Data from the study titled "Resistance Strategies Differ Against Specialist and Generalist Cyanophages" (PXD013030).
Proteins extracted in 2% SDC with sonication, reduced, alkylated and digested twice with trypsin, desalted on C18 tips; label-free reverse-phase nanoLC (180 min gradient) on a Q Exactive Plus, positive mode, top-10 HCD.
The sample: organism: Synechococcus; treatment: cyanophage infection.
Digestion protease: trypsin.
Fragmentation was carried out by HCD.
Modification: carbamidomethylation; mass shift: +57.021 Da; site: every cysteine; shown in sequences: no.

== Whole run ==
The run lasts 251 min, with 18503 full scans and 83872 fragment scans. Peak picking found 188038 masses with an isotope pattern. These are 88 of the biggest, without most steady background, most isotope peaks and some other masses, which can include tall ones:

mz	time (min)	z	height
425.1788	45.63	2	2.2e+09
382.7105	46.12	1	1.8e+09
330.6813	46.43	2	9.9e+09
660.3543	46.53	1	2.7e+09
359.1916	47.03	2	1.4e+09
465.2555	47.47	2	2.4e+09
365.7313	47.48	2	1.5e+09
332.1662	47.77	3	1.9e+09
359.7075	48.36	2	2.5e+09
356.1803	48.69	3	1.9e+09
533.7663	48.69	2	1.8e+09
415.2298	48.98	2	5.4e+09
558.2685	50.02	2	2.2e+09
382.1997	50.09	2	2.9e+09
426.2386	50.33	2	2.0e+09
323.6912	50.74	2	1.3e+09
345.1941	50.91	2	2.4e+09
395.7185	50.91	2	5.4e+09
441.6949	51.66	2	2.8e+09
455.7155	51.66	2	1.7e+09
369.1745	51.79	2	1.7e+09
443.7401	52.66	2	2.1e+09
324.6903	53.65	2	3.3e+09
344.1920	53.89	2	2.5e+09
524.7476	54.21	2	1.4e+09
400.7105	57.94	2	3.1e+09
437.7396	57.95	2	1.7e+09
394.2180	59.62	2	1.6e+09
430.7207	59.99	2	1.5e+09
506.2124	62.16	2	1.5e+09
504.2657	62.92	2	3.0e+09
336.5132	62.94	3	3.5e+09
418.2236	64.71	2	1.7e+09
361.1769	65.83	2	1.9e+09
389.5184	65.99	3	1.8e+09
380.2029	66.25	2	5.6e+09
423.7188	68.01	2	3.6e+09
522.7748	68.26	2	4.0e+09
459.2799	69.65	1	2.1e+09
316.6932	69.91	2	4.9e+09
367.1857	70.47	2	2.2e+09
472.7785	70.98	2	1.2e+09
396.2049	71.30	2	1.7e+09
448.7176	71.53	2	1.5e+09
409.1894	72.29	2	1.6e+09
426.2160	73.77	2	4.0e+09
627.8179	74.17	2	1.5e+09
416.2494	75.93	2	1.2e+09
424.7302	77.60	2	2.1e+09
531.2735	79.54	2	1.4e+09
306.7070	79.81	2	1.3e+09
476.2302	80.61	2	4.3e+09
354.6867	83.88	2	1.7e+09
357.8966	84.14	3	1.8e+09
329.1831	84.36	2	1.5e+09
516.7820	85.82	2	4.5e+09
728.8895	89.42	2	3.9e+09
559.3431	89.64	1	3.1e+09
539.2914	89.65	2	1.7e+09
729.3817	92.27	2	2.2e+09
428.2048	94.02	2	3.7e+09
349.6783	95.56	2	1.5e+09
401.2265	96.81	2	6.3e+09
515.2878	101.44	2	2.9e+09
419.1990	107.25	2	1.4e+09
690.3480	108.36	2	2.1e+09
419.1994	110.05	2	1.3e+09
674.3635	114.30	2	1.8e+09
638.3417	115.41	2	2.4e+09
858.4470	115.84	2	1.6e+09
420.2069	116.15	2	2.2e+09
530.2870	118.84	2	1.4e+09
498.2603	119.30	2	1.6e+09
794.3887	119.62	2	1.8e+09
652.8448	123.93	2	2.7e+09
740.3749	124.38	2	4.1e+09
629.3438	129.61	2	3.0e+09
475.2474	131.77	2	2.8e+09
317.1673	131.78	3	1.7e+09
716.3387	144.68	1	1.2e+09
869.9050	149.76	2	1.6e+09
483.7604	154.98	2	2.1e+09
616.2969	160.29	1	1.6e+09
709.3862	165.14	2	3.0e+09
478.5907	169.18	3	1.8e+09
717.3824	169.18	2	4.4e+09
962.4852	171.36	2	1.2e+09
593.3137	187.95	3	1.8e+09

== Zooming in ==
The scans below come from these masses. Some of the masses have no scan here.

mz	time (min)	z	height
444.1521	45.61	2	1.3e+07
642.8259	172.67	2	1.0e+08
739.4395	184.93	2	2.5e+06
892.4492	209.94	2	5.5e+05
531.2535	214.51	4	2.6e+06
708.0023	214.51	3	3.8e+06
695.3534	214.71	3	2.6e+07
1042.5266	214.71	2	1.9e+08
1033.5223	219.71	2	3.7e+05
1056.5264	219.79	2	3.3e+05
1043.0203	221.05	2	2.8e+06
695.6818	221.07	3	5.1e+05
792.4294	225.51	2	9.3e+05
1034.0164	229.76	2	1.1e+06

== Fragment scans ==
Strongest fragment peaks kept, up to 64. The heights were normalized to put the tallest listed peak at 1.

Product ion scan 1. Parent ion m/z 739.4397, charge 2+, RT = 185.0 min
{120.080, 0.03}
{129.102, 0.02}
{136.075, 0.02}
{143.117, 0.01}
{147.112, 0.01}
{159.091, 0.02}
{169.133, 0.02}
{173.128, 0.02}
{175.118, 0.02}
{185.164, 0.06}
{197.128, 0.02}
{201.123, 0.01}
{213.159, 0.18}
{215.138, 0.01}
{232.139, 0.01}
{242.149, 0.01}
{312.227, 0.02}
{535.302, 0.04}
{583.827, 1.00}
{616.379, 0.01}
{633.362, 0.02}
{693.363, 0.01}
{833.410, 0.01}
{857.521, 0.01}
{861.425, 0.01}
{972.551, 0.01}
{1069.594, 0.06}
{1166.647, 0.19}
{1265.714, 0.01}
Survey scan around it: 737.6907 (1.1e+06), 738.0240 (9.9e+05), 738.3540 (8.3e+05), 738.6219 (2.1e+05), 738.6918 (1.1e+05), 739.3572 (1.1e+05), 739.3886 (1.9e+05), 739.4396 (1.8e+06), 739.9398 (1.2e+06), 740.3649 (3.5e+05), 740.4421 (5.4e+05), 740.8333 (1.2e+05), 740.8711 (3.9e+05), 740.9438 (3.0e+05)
Assignment: VLVPPDQLSLAIGR (0.99)
Matched peaks: 169.133 is internal-VP-CO, 173.128 is internal-LS-CO, 175.118 is y1, 185.164 is a2, 197.128 is internal-VP, 201.123 is internal-LS, 213.159 is b2, 232.139 is y2, 242.149 is internal-QL, 312.227 is b3, 535.302 is y10++, 583.827 is y11++, 616.379 is y6, 633.362 is y12++, 857.521 is y8, 972.551 is y9, 1069.594 is y10, 1166.647 is y11, 1265.714 is y12

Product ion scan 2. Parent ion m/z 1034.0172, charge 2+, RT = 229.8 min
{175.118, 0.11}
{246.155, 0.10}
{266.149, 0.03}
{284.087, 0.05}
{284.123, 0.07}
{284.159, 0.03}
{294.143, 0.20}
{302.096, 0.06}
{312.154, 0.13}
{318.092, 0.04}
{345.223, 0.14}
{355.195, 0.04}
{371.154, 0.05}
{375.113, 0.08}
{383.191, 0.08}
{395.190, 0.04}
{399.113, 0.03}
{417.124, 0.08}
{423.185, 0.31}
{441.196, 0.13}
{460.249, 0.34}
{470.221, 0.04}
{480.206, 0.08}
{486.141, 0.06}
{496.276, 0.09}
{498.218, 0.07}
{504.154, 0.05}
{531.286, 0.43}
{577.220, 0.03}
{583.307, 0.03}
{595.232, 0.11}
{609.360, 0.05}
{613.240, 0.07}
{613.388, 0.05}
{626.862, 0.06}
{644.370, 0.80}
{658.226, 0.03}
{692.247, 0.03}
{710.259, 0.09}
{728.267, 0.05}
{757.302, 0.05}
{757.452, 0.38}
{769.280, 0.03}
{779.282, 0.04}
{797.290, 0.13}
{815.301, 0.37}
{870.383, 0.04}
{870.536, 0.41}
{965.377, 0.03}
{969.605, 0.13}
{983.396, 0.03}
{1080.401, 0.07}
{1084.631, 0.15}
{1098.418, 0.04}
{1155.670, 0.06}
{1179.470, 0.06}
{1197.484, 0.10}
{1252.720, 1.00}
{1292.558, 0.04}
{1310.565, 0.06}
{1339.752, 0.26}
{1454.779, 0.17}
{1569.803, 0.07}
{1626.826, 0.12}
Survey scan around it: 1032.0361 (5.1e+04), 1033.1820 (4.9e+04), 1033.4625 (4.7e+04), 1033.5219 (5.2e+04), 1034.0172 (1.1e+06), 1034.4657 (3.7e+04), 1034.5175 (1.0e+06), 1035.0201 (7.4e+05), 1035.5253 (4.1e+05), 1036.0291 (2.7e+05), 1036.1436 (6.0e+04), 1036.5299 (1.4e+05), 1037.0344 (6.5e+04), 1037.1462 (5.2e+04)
Assignment: LN[-17.0265]TEGDDSPADVLILADVAR (0.70)
Matched peaks: 175.118 is y1, 246.155 is y2, 284.087 is internal-EGD-H2O, 284.123 is internal-PAD, 284.159 is a3, 294.143 is b3-H2O, 302.096 is internal-EGD, 312.154 is b3, 318.092 is internal-DDS, 345.223 is y3, 371.154 is internal-DSPA, 375.113 is internal-GDDS, 383.191 is internal-PADV, 417.124 is internal-EGDD, 423.185 is b4-H2O, 441.196 is b4, 460.249 is y4, 470.221 is a5, 480.206 is b5-H2O, 496.276 is internal-PADVL, 498.218 is b5, 531.286 is y5, 595.232 is b6-H2O, 609.360 is internal-PADVLI, 613.240 is b6, 626.862 is y12++, 644.370 is y6, 710.259 is b7-H2O, 728.267 is b7, 757.452 is y7, 797.290 is b8-H2O, 815.301 is b8, 870.536 is y8, 965.377 is b10-H2O, 969.605 is y9, 983.396 is b10, 1080.401 is b11-H2O, 1084.631 is y10, 1098.418 is b11, 1155.670 is y11, 1179.470 is b12-H2O, 1197.484 is b12, 1252.720 is y12, 1292.558 is b13-H2O, 1310.565 is b13, 1339.752 is y13, 1454.779 is y14, 1569.803 is y15, 1626.826 is y16

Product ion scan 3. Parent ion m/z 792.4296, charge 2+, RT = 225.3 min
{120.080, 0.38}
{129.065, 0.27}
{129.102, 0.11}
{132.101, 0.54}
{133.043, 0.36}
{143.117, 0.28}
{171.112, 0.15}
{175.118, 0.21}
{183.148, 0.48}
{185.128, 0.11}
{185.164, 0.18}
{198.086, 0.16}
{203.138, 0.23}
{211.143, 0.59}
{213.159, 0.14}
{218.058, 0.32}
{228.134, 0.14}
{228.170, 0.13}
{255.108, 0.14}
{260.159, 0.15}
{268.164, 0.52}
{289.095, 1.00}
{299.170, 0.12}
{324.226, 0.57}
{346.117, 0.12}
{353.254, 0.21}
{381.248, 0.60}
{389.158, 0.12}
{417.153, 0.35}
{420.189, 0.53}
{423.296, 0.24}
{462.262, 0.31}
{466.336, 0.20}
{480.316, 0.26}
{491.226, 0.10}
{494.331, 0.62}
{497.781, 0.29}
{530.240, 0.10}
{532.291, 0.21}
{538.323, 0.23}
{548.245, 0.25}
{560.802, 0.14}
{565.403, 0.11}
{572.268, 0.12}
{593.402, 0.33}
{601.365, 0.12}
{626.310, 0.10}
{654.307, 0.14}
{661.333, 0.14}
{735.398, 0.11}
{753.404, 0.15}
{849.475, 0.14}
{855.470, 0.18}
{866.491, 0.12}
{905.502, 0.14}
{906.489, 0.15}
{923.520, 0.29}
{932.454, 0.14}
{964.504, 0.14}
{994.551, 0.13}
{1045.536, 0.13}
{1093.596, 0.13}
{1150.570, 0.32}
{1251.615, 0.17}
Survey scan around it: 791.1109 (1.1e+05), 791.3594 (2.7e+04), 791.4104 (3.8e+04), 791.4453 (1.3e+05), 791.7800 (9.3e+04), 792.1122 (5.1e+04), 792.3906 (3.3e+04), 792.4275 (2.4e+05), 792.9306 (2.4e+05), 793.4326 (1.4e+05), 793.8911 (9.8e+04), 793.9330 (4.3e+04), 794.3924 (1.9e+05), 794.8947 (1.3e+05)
Assignment: GIPLIVDNTLGACGAL (0.99)
Matched peaks: 132.101 is y1, 133.043 is C(cam) immonium, 143.117 is a2, 171.112 is b2, 185.128 is y2-H2O, 203.138 is y2, 260.159 is y3, 268.164 is b3, 289.095 is internal-GAC, 324.226 is internal-IPL, 346.117 is internal-GACG, 353.254 is a4, 381.248 is b4, 420.189 is y4, 423.296 is internal-PLIV, 466.336 is a5, 491.226 is y5, 494.331 is b5, 538.323 is internal-PLIVD, 548.245 is y6, 565.403 is a6, 593.402 is b6, 661.333 is y7, 905.502 is b9-H2O, 906.489 is b9-NH3, 923.520 is b9

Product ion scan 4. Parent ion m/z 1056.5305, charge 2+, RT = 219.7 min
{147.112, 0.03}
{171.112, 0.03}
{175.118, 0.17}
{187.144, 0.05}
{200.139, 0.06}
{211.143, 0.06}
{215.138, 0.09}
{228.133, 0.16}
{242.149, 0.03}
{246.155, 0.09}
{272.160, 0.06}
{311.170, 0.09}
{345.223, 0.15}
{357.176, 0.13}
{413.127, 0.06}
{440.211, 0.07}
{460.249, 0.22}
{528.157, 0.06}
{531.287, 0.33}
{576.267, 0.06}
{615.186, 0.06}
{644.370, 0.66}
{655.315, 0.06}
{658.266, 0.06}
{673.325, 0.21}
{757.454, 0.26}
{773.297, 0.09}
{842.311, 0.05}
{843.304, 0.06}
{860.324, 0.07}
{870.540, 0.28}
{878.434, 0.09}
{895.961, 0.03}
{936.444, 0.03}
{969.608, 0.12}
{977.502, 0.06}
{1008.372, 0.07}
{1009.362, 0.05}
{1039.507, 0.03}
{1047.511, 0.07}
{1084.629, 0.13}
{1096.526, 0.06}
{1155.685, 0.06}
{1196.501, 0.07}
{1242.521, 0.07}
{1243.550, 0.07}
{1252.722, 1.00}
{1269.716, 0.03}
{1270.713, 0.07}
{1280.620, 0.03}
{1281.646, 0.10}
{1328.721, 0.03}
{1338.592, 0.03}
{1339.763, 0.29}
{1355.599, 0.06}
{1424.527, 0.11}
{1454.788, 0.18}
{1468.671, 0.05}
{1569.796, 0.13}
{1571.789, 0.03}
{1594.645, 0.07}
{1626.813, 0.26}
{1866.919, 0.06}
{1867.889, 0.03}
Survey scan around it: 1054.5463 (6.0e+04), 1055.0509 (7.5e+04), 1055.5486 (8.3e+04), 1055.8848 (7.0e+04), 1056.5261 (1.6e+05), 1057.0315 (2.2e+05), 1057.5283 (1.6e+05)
Assignment: LNT[+27.9949]EGDDSPADVLILADVAR (0.85)
Matched peaks: 171.112 is internal-VA, 175.118 is y1, 200.139 is a2, 228.133 is b2, 246.155 is y2, 345.223 is y3, 357.176 is b3, 460.249 is y4, 531.287 is y5, 644.370 is y6, 658.266 is b6, 757.454 is y7, 773.297 is b7, 842.311 is b8-H2O, 843.304 is b8-NH3, 860.324 is b8, 870.540 is y8, 878.434 is y17++, 969.608 is y9, 1047.511 is precursor-H2O++, 1084.629 is y10, 1155.685 is y11, 1242.521 is b12, 1252.722 is y12, 1339.763 is y13, 1355.599 is b13, 1454.788 is y14, 1468.671 is b14, 1569.796 is y15, 1626.813 is y16, 1867.889 is y18-NH3

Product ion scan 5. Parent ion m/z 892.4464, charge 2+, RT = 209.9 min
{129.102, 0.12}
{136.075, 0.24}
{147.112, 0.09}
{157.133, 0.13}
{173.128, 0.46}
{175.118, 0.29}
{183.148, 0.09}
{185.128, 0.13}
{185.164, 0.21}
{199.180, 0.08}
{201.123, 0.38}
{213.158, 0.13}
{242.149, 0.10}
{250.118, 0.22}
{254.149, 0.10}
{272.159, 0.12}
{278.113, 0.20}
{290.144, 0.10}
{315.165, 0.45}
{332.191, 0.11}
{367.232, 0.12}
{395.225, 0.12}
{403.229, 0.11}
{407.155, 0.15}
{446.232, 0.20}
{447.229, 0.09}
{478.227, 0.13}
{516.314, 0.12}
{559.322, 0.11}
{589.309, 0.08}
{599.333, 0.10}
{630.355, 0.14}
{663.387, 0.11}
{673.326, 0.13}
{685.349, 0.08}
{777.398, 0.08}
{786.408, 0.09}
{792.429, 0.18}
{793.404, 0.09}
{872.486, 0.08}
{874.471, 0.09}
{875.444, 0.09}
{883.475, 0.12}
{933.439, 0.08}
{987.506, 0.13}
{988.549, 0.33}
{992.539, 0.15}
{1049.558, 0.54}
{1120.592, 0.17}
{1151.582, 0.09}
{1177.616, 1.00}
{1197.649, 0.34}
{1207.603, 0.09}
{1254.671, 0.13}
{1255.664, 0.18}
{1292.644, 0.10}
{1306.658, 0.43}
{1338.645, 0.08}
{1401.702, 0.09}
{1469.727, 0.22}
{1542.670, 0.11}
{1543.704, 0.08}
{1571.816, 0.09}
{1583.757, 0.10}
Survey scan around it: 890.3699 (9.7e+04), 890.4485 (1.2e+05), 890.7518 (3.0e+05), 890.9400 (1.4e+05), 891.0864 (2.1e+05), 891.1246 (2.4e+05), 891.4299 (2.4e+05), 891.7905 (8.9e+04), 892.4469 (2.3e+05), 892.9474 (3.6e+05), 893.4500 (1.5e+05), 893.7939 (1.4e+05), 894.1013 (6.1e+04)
Assignment: SINYEGAGTVEFLLDR (0.99)
Matched peaks: 136.075 is Y immonium, 173.128 is a2, 175.118 is y1, 201.123 is b2, 250.118 is internal-NY-CO, 278.113 is internal-NY, 290.144 is y2, 315.165 is b3, 403.229 is y3, 407.155 is internal-NYE, 478.227 is b4, 516.314 is y4, 589.309 is y11++, 663.387 is y5, 792.429 is y6, 874.471 is y7-NH3, 992.539 is y8, 1049.558 is y9, 1120.592 is y10, 1177.616 is y11, 1306.658 is y12, 1469.727 is y13, 1583.757 is y14

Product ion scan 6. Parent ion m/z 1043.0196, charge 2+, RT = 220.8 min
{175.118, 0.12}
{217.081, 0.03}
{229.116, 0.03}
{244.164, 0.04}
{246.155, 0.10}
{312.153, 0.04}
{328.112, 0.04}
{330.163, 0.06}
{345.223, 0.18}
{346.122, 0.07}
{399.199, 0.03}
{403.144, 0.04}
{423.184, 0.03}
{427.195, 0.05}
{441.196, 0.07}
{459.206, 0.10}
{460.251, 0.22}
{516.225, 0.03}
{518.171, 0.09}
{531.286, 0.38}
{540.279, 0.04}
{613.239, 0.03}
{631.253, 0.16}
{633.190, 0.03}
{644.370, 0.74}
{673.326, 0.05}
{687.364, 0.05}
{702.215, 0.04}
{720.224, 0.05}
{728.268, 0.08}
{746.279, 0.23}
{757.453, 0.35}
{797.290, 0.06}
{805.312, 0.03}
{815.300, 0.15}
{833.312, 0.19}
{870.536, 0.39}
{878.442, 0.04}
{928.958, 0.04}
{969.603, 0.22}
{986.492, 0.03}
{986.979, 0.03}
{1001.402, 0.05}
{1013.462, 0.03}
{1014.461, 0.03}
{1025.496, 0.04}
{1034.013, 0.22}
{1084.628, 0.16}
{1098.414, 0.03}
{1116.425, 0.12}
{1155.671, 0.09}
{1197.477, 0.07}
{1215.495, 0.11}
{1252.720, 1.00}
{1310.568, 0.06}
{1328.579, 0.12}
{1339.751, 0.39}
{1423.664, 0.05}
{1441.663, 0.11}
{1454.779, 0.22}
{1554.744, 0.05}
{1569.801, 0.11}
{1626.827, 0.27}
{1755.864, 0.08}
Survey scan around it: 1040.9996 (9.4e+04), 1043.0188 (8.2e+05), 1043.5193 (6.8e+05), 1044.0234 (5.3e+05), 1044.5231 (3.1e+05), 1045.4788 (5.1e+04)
Against scan 4, this peptide measures about 27.02 Da lighter. Shared peaks include that scan's y10, y11, y12, y13, y14, y15, y16 and y17++. Shifted by that mass: that scan's b3 to 330.163, b6 to 631.253, b7 to 746.279, b8 to 833.312, b12 to 1215.495.
Assignment: LN[+0.9840]TEGDDSPADVLILADVAR (0.98)
Matched peaks: 175.118 is y1, 217.081 is internal-N[+0.9840]T, 229.116 is b2, 246.155 is y2, 312.153 is b3-H2O, 328.112 is internal-N[+0.9840]TE-H2O, 330.163 is b3, 345.223 is y3, 346.122 is internal-N[+0.9840]TE, 403.144 is internal-N[+0.9840]TEG, 441.196 is b4-H2O, 459.206 is b4, 460.251 is y4, 516.225 is b5, 531.286 is y5, 613.239 is b6-H2O, 631.253 is b6, 644.370 is y6, 728.268 is b7-H2O, 746.279 is b7, 757.453 is y7, 805.312 is a8, 815.300 is b8-H2O, 833.312 is b8, 870.536 is y8, 878.442 is y17++, 928.958 is y18++, 969.603 is y9, 1001.402 is b10, 1034.013 is precursor-H2O++, 1084.628 is y10, 1098.414 is b11-H2O, 1116.425 is b11, 1155.671 is y11, 1197.477 is b12-H2O, 1215.495 is b12, 1252.720 is y12, 1310.568 is b13-H2O, 1328.579 is b13, 1339.751 is y13, 1423.664 is b14-H2O, 1441.663 is b14, 1454.779 is y14, 1554.744 is b15, 1569.801 is y15, 1626.827 is y16, 1755.864 is y17

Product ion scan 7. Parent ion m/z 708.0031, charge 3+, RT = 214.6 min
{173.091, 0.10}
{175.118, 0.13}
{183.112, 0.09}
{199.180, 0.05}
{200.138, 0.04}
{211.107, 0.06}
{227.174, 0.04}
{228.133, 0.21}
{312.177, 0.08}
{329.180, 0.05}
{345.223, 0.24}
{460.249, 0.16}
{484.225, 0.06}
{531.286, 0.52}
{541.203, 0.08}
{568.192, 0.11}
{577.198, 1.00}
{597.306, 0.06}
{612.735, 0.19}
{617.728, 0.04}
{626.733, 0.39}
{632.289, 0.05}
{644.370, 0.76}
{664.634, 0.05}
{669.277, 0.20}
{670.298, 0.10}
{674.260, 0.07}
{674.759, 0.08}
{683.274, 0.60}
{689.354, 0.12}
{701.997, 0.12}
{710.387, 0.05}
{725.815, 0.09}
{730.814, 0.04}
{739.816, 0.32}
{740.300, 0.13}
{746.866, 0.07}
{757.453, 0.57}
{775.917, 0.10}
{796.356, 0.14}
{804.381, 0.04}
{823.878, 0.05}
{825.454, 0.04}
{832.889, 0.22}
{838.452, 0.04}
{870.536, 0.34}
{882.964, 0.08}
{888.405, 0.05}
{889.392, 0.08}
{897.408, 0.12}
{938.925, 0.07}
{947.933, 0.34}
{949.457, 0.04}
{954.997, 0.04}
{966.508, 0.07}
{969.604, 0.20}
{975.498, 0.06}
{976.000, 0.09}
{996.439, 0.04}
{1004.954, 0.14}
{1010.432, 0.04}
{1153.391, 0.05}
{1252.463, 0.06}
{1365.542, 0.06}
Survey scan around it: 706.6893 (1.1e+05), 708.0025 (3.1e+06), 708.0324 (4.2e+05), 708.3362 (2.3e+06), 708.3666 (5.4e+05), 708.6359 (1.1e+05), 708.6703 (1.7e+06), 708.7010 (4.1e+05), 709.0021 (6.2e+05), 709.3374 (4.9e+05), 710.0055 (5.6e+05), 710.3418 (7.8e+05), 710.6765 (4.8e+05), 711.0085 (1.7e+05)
Assignment: no reliable match

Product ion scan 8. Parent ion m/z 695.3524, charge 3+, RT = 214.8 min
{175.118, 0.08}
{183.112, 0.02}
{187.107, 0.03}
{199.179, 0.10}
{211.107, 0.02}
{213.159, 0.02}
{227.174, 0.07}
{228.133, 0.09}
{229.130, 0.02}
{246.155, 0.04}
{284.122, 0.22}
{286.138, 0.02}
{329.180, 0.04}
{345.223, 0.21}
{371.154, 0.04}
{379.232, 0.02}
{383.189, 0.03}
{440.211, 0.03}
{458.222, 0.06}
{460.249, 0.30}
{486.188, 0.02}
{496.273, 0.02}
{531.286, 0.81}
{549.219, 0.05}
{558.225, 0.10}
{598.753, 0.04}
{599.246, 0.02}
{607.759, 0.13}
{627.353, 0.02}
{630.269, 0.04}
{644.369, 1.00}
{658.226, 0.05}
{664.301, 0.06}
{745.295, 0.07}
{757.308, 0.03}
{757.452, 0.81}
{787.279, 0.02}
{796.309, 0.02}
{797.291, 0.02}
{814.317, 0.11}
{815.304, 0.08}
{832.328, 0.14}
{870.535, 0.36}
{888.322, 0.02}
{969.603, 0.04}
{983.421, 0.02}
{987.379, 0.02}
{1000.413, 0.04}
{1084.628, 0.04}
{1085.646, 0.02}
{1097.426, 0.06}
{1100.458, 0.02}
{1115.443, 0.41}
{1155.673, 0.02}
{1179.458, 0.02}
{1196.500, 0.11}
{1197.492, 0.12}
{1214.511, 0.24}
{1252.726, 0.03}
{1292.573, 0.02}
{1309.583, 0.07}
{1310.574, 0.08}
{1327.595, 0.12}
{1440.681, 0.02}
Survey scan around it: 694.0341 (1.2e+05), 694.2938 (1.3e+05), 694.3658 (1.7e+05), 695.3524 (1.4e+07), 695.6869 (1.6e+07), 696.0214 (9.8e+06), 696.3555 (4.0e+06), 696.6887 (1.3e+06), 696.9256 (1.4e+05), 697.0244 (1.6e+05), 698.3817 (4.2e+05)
Against scan 6, this peptide measures about 0.99 Da lighter. Recurring here: that scan's y5, y6, y7, y8, y9, y10, y11 and y12. Moved by the same mass: scan 6's b2 to 228.133, b3 to 329.180, b4 to 458.222, b6 to 630.269, b7 to 745.295.
Assignment: LNTEGDDSPADVLILADVAR (0.99)
Matched peaks: 175.118 is y1, 199.179 is internal-LI-CO, 211.107 is b2-NH3, 213.159 is internal-VL, 227.174 is internal-LI, 228.133 is b2, 229.130 is y2-NH3, 246.155 is y2, 284.122 is internal-PAD, 286.138 is internal-ADV, 329.180 is b3, 345.223 is y3, 371.154 is internal-DSPA, 379.232 is y7++, 383.189 is internal-PADV, 440.211 is b4-H2O, 458.222 is b4, 460.249 is y4, 496.273 is internal-PADVL, 531.286 is y5, 630.269 is b6, 644.369 is y6, 745.295 is b7, 757.452 is y7, 814.317 is b8-H2O, 815.304 is b8-NH3, 832.328 is b8, 870.535 is y8, 969.603 is y9, 1000.413 is b10, 1084.628 is y10, 1097.426 is b11-H2O, 1115.443 is b11, 1155.673 is y11, 1196.500 is b12-H2O, 1197.492 is b12-NH3, 1214.511 is b12, 1252.726 is y12, 1309.583 is b13-H2O, 1310.574 is b13-NH3, 1327.595 is b13, 1440.681 is b14

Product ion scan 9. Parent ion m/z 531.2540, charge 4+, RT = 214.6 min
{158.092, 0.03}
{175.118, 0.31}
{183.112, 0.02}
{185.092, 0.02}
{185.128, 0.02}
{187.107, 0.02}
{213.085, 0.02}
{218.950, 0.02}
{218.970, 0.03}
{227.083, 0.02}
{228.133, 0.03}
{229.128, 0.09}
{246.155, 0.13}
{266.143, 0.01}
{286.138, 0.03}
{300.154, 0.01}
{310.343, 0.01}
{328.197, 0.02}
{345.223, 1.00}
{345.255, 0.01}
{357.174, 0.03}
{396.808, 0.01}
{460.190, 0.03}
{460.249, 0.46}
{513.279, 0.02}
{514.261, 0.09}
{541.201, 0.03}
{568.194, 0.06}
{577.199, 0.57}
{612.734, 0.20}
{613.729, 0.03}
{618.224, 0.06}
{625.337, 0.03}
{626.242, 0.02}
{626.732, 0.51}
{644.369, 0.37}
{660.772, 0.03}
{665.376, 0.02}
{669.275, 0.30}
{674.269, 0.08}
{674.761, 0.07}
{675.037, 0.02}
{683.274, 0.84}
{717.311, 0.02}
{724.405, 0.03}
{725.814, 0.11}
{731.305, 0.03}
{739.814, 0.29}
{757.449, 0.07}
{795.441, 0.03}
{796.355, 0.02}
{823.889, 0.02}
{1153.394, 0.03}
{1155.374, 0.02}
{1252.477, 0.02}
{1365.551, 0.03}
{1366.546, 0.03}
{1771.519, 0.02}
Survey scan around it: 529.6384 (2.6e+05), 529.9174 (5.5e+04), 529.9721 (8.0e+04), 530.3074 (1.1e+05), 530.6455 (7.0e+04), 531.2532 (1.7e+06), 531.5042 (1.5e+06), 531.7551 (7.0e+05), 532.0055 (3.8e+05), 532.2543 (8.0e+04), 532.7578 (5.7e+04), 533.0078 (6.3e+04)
Assignment: LNTEGDDSPADVLILADVAR, carrying a calcium ion in place of two protons (+37.947 Da) at an undetermined site (0.40)
Matched peaks: 158.092 is y1-NH3, 175.118 is y1, 185.092 is internal-SP, 185.128 is internal-LA, 228.133 is b2, 229.128 is y2-NH3, 246.155 is y2, 286.138 is internal-ADV, 300.154 is internal-LAD, 328.197 is y3-NH3, 345.223 is y3, 357.174 is internal-ADVA, 460.249 is y4, 513.279 is y5-H2O, 514.261 is y5-NH3, 644.369 is y6, 757.449 is y7, 1153.394 is b11, 1365.551 is b13, 1366.546 is b13 isotope

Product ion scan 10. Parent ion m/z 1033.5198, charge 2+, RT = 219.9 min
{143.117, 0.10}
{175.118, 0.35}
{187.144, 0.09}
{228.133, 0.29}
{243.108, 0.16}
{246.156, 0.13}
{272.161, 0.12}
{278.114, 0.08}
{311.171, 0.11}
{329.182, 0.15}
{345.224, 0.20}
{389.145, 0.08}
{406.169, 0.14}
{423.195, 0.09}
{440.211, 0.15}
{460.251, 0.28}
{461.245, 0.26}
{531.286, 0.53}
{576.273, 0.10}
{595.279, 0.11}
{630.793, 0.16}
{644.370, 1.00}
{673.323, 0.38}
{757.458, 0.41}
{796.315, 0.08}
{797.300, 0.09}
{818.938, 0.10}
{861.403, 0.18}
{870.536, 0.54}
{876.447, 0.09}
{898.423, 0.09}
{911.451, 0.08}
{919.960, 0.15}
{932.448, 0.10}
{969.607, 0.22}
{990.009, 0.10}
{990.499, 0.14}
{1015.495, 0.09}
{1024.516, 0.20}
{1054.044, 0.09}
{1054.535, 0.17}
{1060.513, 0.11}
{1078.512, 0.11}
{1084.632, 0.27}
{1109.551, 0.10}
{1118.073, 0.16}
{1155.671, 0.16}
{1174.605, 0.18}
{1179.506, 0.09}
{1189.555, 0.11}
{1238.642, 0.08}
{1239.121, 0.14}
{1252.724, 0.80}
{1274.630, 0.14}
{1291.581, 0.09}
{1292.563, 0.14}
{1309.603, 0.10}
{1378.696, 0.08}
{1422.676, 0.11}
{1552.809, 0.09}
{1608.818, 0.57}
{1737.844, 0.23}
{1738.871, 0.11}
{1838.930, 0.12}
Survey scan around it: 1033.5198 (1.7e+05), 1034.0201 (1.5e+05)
Assignment: LNTEGD[-18.0106]DSPADVLILADVAR (0.35) / LNTEGDD[-18.0106]SPADVLILADVAR (0.35) / LNTEGDDS[-18.0106]PADVLILADVAR (0.20)
Matched peaks for the first candidate: 175.118 is y1, 228.133 is b2, 246.156 is y2, 311.171 is b3-H2O, 329.182 is b3, 345.224 is y3, 440.211 is b4-H2O, 460.251 is y4, 531.286 is y5, 644.370 is y6, 757.458 is y7, 796.315 is b8-H2O, 797.300 is b8-NH3, 870.536 is y8, 911.451 is y18-NH3++, 919.960 is y18++, 969.607 is y9, 1024.516 is precursor-H2O++, 1084.632 is y10, 1155.671 is y11, 1252.724 is y12, 1291.581 is b13-H2O, 1292.563 is b13-NH3, 1309.603 is b13, 1422.676 is b14, 1608.818 is y16, 1737.844 is y17, 1838.930 is y18

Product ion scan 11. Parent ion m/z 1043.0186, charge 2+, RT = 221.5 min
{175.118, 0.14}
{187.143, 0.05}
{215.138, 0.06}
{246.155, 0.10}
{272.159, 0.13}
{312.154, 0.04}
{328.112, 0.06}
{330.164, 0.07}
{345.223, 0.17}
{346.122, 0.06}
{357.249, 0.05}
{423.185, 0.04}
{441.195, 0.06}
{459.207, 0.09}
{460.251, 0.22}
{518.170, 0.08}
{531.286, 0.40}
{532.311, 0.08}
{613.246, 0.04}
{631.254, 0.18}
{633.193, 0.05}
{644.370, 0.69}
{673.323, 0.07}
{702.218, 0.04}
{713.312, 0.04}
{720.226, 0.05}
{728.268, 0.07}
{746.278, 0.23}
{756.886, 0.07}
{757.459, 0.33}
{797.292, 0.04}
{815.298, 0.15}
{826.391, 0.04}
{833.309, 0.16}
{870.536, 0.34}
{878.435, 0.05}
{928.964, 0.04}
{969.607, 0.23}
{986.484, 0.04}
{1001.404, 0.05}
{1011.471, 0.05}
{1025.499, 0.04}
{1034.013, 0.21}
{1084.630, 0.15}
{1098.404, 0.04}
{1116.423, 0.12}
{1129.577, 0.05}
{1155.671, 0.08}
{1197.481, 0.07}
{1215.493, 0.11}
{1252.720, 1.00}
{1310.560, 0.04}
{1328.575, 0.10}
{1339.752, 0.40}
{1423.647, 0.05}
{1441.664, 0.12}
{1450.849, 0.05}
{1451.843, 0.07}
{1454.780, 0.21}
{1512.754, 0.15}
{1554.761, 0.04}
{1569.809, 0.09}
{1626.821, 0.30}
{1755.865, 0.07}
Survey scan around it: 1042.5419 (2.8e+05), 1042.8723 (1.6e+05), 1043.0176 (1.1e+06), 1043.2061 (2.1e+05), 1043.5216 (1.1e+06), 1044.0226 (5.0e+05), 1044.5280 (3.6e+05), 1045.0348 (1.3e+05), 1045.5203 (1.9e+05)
The same precursor as scan 6. The peaks in common include scan 6's y12, y13, y14, y15, y16, y17, y17++ and y18++.
Assignment: LN[+0.9840]TEGDDSPADVLILADVAR (0.98)
Matched peaks: 175.118 is y1, 246.155 is y2, 312.154 is b3-H2O, 328.112 is internal-N[+0.9840]TE-H2O, 330.164 is b3, 345.223 is y3, 346.122 is internal-N[+0.9840]TE, 441.195 is b4-H2O, 459.207 is b4, 460.251 is y4, 531.286 is y5, 613.246 is b6-H2O, 631.254 is b6, 644.370 is y6, 728.268 is b7-H2O, 746.278 is b7, 757.459 is y7, 815.298 is b8-H2O, 833.309 is b8, 870.536 is y8, 878.435 is y17++, 928.964 is y18++, 969.607 is y9, 986.484 is y19++, 1001.404 is b10, 1034.013 is precursor-H2O++, 1084.630 is y10, 1098.404 is b11-H2O, 1116.423 is b11, 1155.671 is y11, 1197.481 is b12-H2O, 1215.493 is b12, 1252.720 is y12, 1310.560 is b13-H2O, 1328.575 is b13, 1339.752 is y13, 1423.647 is b14-H2O, 1441.664 is b14, 1454.780 is y14, 1554.761 is b15, 1569.809 is y15, 1626.821 is y16, 1755.865 is y17

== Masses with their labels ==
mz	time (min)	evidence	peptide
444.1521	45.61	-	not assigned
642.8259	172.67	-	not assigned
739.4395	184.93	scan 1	VLVPPDQLSLAIGR
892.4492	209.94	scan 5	SINYEGAGTVEFLLDR
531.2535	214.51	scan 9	LNTEGDDSPADVLILADVAR, carrying a calcium ion in place of two protons (+37.947 Da) at an undetermined site (only a guess)
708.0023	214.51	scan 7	not assigned
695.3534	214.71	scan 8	LNTEGDDSPADVLILADVAR
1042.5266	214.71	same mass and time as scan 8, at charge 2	LNTEGDDSPADVLILADVAR
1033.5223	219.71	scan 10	LNTEGD[-18.0106]DSPADVLILADVAR (site uncertain)
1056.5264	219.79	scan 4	LNT[+27.9949]EGDDSPADVLILADVAR
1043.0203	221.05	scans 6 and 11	LN[+0.9840]TEGDDSPADVLILADVAR
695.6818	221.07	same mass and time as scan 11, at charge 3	LN[+0.9840]TEGDDSPADVLILADVAR
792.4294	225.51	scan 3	GIPLIVDNTLGACGAL
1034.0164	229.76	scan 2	LN[-17.0265]TEGDDSPADVLILADVAR (uncertain)